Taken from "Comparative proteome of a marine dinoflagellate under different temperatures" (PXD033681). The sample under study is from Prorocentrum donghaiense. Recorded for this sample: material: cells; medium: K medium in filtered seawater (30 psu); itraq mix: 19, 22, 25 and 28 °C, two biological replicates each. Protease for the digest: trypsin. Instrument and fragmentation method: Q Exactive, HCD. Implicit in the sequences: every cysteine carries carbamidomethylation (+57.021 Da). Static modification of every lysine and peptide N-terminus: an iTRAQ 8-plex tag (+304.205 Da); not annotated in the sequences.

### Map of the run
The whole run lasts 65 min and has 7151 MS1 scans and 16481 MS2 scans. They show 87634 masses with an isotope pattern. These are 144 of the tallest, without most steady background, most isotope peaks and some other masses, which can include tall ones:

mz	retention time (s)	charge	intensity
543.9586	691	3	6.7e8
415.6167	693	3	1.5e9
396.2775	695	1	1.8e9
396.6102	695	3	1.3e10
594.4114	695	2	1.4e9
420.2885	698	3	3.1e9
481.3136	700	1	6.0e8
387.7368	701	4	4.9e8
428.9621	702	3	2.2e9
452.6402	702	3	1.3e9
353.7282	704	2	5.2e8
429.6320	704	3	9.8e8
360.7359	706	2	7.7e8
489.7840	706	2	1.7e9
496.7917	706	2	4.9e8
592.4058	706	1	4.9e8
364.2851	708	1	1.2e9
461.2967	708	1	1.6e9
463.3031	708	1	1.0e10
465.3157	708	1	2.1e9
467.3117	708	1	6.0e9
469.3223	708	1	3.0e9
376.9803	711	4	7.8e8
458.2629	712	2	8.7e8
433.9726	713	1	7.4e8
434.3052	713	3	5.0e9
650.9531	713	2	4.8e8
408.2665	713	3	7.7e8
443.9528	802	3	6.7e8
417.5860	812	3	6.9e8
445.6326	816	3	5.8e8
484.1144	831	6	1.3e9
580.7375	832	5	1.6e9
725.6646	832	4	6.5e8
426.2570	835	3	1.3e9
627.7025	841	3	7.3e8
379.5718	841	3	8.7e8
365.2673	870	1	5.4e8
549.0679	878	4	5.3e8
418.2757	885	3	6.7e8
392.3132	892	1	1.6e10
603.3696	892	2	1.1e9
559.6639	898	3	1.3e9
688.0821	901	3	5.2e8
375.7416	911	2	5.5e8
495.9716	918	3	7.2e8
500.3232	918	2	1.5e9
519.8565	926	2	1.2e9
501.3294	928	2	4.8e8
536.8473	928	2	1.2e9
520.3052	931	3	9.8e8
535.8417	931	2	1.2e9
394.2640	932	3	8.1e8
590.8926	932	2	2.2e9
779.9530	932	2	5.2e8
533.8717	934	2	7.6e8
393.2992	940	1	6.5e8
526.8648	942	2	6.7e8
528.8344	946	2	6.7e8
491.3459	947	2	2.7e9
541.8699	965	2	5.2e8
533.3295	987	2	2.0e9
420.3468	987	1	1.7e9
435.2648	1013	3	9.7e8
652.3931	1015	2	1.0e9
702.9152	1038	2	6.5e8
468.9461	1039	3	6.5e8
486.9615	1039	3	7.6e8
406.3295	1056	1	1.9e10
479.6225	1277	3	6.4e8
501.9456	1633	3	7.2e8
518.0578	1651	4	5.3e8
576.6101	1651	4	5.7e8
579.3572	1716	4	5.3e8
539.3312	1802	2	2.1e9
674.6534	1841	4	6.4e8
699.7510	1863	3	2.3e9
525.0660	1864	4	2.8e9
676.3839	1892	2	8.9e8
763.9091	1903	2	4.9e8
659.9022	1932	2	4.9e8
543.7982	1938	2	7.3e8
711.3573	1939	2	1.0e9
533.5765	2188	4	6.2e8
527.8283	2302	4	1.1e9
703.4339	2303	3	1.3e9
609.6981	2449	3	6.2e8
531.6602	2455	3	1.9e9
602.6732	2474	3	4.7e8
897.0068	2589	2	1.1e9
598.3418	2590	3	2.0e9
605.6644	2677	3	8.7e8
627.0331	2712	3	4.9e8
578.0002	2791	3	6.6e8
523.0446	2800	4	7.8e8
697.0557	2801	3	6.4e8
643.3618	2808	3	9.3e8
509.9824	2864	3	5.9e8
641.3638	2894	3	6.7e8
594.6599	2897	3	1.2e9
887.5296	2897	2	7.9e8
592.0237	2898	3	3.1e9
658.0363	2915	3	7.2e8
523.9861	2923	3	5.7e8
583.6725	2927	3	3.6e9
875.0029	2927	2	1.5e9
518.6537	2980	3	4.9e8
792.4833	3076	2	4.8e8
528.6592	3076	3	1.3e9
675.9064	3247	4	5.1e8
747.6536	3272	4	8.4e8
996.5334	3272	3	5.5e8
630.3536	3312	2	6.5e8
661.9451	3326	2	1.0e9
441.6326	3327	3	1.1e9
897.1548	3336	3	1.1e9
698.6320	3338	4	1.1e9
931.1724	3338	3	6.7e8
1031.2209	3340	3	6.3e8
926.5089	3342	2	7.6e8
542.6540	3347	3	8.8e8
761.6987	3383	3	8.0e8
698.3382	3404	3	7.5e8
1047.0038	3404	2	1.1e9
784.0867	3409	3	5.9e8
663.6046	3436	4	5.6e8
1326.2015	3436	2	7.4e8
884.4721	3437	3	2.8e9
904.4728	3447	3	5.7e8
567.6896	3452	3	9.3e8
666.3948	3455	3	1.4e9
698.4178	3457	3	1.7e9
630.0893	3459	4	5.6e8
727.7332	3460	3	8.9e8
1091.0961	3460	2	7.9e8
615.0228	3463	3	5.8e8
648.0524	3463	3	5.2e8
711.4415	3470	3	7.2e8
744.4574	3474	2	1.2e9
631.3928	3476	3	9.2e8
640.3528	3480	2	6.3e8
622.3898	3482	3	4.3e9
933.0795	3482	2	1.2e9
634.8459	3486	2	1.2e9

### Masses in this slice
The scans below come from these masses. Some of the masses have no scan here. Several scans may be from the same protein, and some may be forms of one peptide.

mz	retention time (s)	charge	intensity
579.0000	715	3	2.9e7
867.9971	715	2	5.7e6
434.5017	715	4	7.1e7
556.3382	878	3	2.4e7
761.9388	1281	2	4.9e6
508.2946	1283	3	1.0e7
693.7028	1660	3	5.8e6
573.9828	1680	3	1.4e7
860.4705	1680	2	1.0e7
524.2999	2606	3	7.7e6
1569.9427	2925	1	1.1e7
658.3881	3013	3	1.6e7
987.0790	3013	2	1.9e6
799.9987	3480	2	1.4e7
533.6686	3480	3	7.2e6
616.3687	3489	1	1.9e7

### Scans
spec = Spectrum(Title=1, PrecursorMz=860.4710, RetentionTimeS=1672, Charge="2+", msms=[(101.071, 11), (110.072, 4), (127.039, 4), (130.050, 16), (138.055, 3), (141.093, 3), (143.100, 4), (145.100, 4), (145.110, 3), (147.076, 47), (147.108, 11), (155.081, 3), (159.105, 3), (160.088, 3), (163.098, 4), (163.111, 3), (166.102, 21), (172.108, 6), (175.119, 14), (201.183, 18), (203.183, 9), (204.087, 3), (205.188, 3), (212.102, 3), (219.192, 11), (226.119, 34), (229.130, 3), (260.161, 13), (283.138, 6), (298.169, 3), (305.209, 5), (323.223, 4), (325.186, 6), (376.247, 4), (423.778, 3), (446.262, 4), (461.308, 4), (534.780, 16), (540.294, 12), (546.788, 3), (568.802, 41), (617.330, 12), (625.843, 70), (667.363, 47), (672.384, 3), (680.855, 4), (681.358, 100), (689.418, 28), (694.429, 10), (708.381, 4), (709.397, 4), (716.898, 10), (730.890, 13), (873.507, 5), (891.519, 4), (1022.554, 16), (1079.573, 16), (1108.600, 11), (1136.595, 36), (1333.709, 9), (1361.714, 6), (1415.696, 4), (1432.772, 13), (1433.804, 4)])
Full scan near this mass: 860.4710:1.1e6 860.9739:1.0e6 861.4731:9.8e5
Assigned peaks:
  681.358 b(10)²⁺
  147.076 y(1)
  568.802 b(8)²⁺
  1136.595 b(8)
  226.119 int PQ
  689.418 b(3)
  130.050 y(1)-NH3
  1079.573 b(7)
  1022.554 b(6)
  730.890 b(11)²⁺
  260.161 y(2)
  540.294 b(7)²⁺
  617.330 b(9)²⁺
  1108.600 a(8)
  101.071 imm. Q
  1333.709 a(10)
  325.186 int PQV
  283.138 int GPQ
  1361.714 b(10)
  873.507 b(5)-H2O
  305.209 whole tag
  891.519 b(5)
  461.308 b(1)
  672.384 b(3)-NH3
  212.102 int GGP
  155.081 int GP
Possible identities:
#1 RIDTTMGGPQVIQ, 0.99

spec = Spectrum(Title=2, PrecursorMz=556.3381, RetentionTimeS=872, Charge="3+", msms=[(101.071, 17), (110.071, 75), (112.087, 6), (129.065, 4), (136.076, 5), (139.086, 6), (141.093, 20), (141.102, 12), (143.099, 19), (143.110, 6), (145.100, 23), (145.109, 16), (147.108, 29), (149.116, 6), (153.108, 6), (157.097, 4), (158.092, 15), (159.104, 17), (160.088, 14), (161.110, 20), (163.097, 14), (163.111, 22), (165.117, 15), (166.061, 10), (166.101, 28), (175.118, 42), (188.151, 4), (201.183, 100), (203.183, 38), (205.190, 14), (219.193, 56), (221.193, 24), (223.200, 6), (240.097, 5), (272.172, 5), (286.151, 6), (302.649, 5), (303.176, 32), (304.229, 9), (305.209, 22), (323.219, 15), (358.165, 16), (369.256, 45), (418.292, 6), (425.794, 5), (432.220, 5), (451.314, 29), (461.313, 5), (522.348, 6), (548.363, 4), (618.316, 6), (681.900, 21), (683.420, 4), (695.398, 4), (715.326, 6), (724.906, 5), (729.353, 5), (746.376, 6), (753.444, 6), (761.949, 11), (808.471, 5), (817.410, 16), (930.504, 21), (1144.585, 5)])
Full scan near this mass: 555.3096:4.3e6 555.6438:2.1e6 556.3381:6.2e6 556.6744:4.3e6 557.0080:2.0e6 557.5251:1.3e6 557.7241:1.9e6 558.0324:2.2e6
Assigned peaks:
  369.256 b(1)²⁺
  175.118 y(1)
  303.176 y(2)
  305.209 whole tag
  930.504 y(8)
  101.071 imm. Q
  817.410 y(7)
  158.092 y(1)-NH3
  618.316 y(5)
  286.151 y(2)-NH3
  746.376 y(6)
  112.087 imm. R-NH3
  461.313 b(3)²⁺
  425.794 b(2)²⁺
  729.353 y(6)-NH3
  432.220 y(3)
Possible identities:
#1 KLAQSVEQR, 0.99

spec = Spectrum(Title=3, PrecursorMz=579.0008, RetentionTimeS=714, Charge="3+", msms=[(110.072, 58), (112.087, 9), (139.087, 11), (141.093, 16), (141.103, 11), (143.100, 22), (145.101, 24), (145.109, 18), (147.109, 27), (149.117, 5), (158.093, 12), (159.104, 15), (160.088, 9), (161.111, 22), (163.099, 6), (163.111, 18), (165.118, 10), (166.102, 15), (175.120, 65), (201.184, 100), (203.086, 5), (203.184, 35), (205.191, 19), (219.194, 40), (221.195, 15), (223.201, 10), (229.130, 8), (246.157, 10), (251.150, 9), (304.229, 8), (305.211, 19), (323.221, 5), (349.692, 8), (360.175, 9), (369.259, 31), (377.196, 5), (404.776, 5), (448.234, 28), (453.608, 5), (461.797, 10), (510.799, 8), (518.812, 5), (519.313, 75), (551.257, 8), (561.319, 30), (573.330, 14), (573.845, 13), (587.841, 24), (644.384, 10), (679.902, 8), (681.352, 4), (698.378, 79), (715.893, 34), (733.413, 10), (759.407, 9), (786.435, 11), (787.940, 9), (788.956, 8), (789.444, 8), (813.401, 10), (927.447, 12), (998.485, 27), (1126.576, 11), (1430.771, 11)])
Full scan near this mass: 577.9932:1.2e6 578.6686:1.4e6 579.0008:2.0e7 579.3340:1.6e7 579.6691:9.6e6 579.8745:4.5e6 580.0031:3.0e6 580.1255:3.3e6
Assigned peaks:
  698.378 y(6)
  519.313 b(4)²⁺
  175.120 y(1)
  110.072 imm. H
  369.259 b(1)²⁺
  561.319 y(5)
  448.234 y(4)
  998.485 y(9)
  587.841 b(5)²⁺
  305.211 whole tag
  573.330 precursor-NH3³⁺
  158.093 y(1)-NH3
  927.447 y(8)
  644.384 b(6)²⁺
  813.401 y(7)
  246.157 y(2)
  461.797 b(3)²⁺
  112.087 imm. R-NH3
  251.150 int HL
  360.175 y(3)-NH3
  349.692 y(6)²⁺
  679.902 b(7)²⁺
  229.130 y(2)-NH3
  510.799 b(4)-NH3²⁺
  377.196 y(3)
  404.776 b(2)²⁺
  203.086 int AM
  681.352 y(6)-NH3
Possible identities:
#1 KANDHLAMAR, 0.99

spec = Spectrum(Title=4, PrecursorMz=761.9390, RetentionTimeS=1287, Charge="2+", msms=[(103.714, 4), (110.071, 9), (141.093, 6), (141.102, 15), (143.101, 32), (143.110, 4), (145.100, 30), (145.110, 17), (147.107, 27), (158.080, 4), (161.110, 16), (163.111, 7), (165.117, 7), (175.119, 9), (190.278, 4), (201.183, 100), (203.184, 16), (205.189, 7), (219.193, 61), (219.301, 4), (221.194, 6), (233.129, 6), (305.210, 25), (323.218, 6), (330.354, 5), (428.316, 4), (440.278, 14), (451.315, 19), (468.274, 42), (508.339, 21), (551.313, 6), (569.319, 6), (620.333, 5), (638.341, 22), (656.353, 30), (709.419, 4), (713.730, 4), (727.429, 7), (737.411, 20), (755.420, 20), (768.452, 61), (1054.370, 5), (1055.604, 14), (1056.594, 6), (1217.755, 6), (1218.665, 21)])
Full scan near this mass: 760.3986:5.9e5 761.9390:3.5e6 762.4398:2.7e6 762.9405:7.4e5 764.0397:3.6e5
Assigned peaks:
  768.452 y(4)
  468.274 b(1)
  656.353 b(3)
  305.210 whole tag
  638.341 b(3)-H2O
  508.339 y(2)
  737.411 b(4)-H2O
  755.420 b(4)
  451.315 y(1)
  1055.604 y(7)
  440.278 a(1)
  727.429 a(4)
  569.319 b(2)
  551.313 b(2)-H2O
Possible identities:
#1 YTSVPYGK, 0.99

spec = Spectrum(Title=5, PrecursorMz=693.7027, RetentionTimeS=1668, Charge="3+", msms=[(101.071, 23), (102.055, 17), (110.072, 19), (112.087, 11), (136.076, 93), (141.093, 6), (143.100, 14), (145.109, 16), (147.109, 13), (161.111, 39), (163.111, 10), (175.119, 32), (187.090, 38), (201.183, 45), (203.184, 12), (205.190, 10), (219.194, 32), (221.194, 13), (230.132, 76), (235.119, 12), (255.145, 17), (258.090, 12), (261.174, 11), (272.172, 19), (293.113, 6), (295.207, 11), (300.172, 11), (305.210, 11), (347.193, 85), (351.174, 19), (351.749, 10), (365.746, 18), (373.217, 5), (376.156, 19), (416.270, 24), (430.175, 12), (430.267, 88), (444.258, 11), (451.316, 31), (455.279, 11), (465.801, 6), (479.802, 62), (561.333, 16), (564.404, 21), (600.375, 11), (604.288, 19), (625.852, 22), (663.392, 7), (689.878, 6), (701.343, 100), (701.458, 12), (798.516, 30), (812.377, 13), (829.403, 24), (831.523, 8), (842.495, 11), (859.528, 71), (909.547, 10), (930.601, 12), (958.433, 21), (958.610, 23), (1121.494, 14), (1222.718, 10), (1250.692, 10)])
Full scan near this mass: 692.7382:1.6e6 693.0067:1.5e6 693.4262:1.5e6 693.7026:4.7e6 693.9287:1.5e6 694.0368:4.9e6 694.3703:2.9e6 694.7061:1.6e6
Assigned peaks:
  701.343 y(6)
  136.076 imm. Y
  430.267 b(5)²⁺
  859.528 b(5)
  479.802 b(6)²⁺
  175.119 y(1)
  829.403 y(7)
  101.071 imm. Q
  958.610 b(6)
  625.852 b(8)²⁺
  958.433 y(8)
  604.288 y(5)
  351.174 y(6)²⁺
  272.172 y(2)
  365.746 b(4)²⁺
  255.145 y(2)-NH3
  102.055 imm. E
  561.333 b(7)²⁺
  1121.494 y(9)
  812.377 y(7)-NH3
  430.175 int PCAT
  258.090 int PC
  930.601 a(6)
  842.495 b(5)-NH3
  444.258 y(4)
  112.087 imm. R-NH3
  305.210 whole tag
  600.375 b(3)-NH3
  1250.692 b(8)
  293.113 int YE
  689.878 b(9)²⁺
  373.217 y(3)
Possible identities:
#1 RGVLEVYEQPCATPR, 0.99

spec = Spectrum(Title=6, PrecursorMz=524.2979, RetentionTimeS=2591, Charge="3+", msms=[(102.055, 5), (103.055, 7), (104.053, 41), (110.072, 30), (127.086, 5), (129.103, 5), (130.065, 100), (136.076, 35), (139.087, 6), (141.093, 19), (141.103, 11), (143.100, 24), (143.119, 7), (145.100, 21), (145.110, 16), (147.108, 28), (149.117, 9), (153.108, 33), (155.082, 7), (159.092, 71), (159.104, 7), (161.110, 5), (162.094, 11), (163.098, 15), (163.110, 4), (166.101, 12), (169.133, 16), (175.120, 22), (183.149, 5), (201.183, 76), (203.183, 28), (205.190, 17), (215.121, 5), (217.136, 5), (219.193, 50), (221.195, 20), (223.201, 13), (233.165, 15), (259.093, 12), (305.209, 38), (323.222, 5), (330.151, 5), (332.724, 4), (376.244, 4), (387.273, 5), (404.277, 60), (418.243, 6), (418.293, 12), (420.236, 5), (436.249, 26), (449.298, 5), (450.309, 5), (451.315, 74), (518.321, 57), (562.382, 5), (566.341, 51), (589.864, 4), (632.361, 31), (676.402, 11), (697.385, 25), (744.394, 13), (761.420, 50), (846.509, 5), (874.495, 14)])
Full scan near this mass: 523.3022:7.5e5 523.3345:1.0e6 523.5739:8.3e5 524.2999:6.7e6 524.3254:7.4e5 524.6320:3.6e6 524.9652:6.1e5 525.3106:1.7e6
Assigned peaks:
  451.315 y(1)
  159.092 imm. W
  404.277 b(1)
  518.321 b(2)
  566.341 y(2)
  761.420 b(4)
  104.053 imm. M
  305.209 whole tag
  697.385 y(3)
  744.394 b(4)-NH3
  676.402 a(3)
Possible identities:
#1 VNWGIMDK, 0.55
#2 VNWGLMDK, 0.35
The I/L forms fit the peaks equally well.

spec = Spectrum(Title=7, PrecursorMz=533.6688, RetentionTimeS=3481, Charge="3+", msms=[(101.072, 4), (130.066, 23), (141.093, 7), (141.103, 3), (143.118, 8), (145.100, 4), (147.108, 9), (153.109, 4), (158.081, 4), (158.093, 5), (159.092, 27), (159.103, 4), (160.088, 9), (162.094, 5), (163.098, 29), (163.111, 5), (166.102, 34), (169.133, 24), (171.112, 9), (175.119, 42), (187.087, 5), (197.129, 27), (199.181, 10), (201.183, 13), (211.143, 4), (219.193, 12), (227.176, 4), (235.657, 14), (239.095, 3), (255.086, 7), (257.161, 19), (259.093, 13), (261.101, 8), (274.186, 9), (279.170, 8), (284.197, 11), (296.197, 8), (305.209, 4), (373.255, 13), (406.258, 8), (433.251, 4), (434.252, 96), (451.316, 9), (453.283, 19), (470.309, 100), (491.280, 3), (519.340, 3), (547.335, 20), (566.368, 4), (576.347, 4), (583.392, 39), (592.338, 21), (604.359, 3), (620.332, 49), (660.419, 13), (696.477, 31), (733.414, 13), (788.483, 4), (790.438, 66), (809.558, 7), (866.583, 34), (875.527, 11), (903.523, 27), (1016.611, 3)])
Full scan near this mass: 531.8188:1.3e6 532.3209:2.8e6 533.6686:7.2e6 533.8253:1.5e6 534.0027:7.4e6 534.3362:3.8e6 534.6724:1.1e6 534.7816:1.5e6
Assigned peaks:
  470.309 y(4)
  434.252 b(1)
  790.438 b(4)
  620.332 b(2)
  175.119 y(1)
  583.392 y(5)
  866.583 y(8)
  696.477 y(6)
  903.523 b(5)
  197.129 int PV
  159.092 imm. W
  169.133 int PV-CO
  592.338 a(2)
  257.161 y(2)-NH3
  453.283 y(4)-NH3
  235.657 y(4)²⁺
  733.414 b(3)
  373.255 y(3)
  875.527 a(5)
  284.197 int LGL
  199.181 int LL-CO
  274.186 y(2)
  171.112 int LG
  406.258 a(1)
  143.118 int LG-CO
  296.197 int PVV
  809.558 y(7)
  158.093 y(1)-NH3
  227.176 int LL
  211.143 int LP
  566.368 y(5)-NH3
  1016.611 b(6)
Possible identities:
#1 EWLGLLLPVVR, 0.99

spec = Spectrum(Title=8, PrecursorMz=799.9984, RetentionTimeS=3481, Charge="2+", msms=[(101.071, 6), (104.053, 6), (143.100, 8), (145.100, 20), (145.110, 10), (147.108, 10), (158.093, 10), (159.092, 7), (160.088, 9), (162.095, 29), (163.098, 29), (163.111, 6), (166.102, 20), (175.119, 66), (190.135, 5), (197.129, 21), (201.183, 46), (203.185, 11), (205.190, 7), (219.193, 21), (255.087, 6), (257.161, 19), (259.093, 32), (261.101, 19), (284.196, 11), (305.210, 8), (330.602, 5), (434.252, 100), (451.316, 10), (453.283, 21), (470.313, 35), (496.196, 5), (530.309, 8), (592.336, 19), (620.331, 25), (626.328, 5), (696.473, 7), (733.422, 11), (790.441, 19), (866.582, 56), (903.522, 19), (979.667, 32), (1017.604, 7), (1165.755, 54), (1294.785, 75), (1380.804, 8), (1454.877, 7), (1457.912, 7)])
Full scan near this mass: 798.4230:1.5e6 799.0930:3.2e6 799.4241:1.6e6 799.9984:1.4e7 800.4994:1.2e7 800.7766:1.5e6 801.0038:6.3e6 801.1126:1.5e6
Same neutral mass as scan 7, at another charge and at about the same time. Shared peaks include scan 7's b(2), b(3), b(4), b(5), y(1), y(4), y(6) and y(8).
Assigned peaks:
  434.252 b(1)
  175.119 y(1)
  866.582 y(8)
  1165.755 y(10)
  470.313 y(4)
  979.667 y(9)
  620.331 b(2)
  453.283 y(4)-NH3
  197.129 int PV
  592.336 a(2)
  790.441 b(4)
  903.522 b(5)
  257.161 y(2)-NH3
  733.422 b(3)
  284.196 int LGL
  158.093 y(1)-NH3
  159.092 imm. W
  696.473 y(6)
Possible identities:
#1 EWLGLLLPVVR, 0.99

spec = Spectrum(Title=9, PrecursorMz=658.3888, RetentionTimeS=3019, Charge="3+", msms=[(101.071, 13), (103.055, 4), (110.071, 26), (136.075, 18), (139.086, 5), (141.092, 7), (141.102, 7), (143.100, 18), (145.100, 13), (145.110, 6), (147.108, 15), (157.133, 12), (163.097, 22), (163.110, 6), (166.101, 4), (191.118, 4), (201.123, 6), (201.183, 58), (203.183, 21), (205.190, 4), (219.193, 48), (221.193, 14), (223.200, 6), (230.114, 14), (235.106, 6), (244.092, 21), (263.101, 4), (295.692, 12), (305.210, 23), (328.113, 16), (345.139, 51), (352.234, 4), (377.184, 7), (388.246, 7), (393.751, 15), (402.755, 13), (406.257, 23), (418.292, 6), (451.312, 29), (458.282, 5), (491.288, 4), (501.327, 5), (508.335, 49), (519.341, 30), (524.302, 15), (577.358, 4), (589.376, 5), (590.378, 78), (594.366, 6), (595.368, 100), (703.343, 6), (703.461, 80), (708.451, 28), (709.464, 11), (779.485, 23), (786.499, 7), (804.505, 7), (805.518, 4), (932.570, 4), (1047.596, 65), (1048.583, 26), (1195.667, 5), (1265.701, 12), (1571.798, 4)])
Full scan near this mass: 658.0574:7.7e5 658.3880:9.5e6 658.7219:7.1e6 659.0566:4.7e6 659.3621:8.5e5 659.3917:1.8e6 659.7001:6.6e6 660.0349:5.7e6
Assigned peaks:
  595.368 y(3)
  703.461 b(4)
  590.378 b(3)
  1047.596 b(7)
  345.139 int TQD
  508.335 y(2)
  519.341 b(2)
  451.312 y(1)
  708.451 y(4)
  779.485 y(5)
  406.257 b(1)
  305.210 whole tag
  244.092 int QD
  230.114 int TQ
  101.071 imm. Q
  1265.701 b(9)
  804.505 b(5)
  786.499 b(5)-H2O
  235.106 int DF-CO
  201.123 int IS
  501.327 b(2)-H2O
  932.570 b(6)
  263.101 int DF
  577.358 y(3)-H2O
Possible identities:
#1 TIAITQDFAISGK, 0.99

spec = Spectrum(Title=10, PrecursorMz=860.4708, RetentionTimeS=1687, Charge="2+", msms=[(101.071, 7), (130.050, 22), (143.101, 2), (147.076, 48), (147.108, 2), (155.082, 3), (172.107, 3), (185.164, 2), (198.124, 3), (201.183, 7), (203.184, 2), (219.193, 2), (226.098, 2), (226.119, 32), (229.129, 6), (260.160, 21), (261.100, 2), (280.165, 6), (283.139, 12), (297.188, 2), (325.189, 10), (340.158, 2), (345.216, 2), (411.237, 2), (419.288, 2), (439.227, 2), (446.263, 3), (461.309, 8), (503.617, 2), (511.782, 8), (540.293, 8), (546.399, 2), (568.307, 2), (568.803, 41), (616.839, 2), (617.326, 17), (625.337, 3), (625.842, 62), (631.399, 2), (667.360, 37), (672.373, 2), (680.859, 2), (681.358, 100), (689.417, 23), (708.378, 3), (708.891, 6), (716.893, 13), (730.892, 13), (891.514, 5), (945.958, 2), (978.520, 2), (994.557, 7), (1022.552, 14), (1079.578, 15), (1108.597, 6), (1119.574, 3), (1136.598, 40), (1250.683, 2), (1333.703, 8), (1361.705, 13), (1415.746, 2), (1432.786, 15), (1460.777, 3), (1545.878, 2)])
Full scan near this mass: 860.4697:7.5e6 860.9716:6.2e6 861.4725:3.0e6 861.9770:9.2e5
The same precursor as scan 1 and at about the same time. The peaks in common include scan 1's b(8), b(8)²⁺, b(9)²⁺, b(10), b(10)²⁺, b(11)²⁺, y(1) and y(2).
Assigned peaks:
  681.358 b(10)²⁺
  147.076 y(1)
  568.803 b(8)²⁺
  1136.598 b(8)
  226.119 int PQ
  689.417 b(3)
  130.050 y(1)-NH3
  260.160 y(2)
  617.326 b(9)²⁺
  1079.578 b(7)
  1432.786 a(11)
  1022.552 b(6)
  730.892 b(11)²⁺
  1361.705 b(10)
  283.139 int GPQ
  540.293 b(7)²⁺
  461.309 b(1)
  511.782 b(6)²⁺
  101.071 imm. Q
  994.557 a(6)
  1108.597 a(8)
  891.514 b(5)
  155.082 int GP
  1119.574 b(8)-NH3
  1460.777 b(11)
  198.124 int PQ-CO
  340.158 int GGPQ
  546.399 a(2)
Possible identities:
#1 RIDTTMGGPQVIQ, 0.99

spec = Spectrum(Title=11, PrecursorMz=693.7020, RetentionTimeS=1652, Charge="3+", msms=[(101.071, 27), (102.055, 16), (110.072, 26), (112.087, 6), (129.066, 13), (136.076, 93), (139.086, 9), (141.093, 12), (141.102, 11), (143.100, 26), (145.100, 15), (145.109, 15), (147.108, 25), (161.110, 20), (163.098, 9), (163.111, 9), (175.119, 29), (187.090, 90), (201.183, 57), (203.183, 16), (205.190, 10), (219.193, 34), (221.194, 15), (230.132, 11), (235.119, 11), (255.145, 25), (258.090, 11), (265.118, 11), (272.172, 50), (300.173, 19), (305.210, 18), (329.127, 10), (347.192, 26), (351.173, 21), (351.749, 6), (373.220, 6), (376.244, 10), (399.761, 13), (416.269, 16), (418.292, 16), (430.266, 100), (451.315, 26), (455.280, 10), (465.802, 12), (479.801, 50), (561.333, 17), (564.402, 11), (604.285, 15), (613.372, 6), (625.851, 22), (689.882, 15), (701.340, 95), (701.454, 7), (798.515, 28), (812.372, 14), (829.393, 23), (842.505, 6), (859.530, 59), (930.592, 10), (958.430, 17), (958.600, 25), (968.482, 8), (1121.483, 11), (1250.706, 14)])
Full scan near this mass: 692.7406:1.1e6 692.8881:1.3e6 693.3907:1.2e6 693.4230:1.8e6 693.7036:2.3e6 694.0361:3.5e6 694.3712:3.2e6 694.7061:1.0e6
The same precursor as scan 5 and at about the same time. Recurring here: that scan's y(2), y(3), y(5), y(6), y(6)²⁺, y(7), y(8) and y(9).
Assigned peaks:
  430.266 b(5)²⁺
  701.340 y(6)
  136.076 imm. Y
  859.530 b(5)
  479.801 b(6)²⁺
  272.172 y(2)
  175.119 y(1)
  101.071 imm. Q
  958.600 b(6)
  255.145 y(2)-NH3
  829.393 y(7)
  625.851 b(8)²⁺
  351.173 y(6)²⁺
  305.210 whole tag
  561.333 b(7)²⁺
  958.430 y(8)
  102.055 imm. E
  604.285 y(5)
  689.882 b(9)²⁺
  1250.706 b(8)
  812.372 y(7)-NH3
  1121.483 y(9)
  258.090 int PC
  329.127 int PCA
  373.220 y(3)
  842.505 b(5)-NH3
  112.087 imm. R-NH3
Possible identities:
#1 RGVLEVYEQPCATPR, 0.99

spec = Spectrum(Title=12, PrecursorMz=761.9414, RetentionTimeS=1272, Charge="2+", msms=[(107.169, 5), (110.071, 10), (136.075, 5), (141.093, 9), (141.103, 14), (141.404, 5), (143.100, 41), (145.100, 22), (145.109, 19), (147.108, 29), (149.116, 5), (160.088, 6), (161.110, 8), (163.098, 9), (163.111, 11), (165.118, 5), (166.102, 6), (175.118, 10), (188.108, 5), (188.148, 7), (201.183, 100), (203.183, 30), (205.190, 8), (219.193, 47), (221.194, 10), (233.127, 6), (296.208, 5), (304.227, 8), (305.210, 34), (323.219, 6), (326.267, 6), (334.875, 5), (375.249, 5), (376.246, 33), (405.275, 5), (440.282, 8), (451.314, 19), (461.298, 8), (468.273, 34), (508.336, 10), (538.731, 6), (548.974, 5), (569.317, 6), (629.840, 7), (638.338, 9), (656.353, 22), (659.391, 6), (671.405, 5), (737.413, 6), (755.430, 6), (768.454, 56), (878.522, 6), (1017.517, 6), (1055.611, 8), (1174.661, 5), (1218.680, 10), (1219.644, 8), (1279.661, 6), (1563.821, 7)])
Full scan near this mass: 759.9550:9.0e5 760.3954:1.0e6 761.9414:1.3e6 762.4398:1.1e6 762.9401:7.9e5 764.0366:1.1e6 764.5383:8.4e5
Same precursor as scan 4 and at about the same time. The peaks in common include that scan's b(1), b(2), b(3), b(4), y(1), y(2), y(4) and y(7).
Assigned peaks:
  768.454 y(4)
  468.273 b(1)
  305.210 whole tag
  656.353 b(3)
  451.314 y(1)
  508.336 y(2)
  638.338 b(3)-H2O
  1055.611 y(7)
  440.282 a(1)
  569.317 b(2)
  737.413 b(4)-H2O
  755.430 b(4)
  671.405 y(3)
  136.075 imm. Y
Possible identities:
#1 YTSVPYGK, 0.99

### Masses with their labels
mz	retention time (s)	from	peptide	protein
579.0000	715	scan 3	KANDHLAMAR	Uncharacterized protein (A0ABN9X593)
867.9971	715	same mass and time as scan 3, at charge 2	KANDHLAMAR	Uncharacterized protein (A0ABN9X593)
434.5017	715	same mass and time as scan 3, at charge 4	KANDHLAMAR	Uncharacterized protein (A0ABN9X593)
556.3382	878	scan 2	KLAQSVEQR	Uncharacterized protein (A0ABN9X593)
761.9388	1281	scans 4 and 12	YTSVPYGK	Uncharacterized protein (A0ABN9QV20)
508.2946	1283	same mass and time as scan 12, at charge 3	YTSVPYGK	Uncharacterized protein (A0ABN9QV20)
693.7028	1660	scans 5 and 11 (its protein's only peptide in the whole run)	RGVLEVYEQPCATPR	RNA helicase (A0ABN9WIF5) (rests on one peptide)
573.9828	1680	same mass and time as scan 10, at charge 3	RIDTTMGGPQVIQ	Uncharacterized protein (A0ABN9QV20)
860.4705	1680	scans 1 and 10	RIDTTMGGPQVIQ	Uncharacterized protein (A0ABN9QV20)
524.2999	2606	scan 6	VNWGIMDK (I or L uncertain)	Uncharacterized protein (A0ABN9QV20)
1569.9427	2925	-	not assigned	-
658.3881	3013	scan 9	TIAITQDFAISGK	Uncharacterized protein (A0ABN9X593)
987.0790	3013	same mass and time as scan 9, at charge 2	TIAITQDFAISGK	Uncharacterized protein (A0ABN9X593)
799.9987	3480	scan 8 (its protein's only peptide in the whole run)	EWLGLLLPVVR	SET domain-containing protein (A0ABN9T911) (rests on one peptide)
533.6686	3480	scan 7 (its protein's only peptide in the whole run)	EWLGLLLPVVR	SET domain-containing protein (A0ABN9T911) (rests on one peptide)
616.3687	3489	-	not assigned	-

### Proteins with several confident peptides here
- Scans 1, 4, 6, 10 and 12: 3 peptides of Uncharacterized protein (PCOR1329_LOCUS14948, A0ABN9QV20, Prorocentrum cordatum). These scans cover residues 2-9, 29-36 and 210-222 of its 651 residues.
- Scans 2, 3 and 9: 3 peptides of Uncharacterized protein (PCOR1329_LOCUS72656, A0ABN9X593, Prorocentrum cordatum). These scans cover residues 592-601, 868-876 and 1890-1902 of its 2109 residues.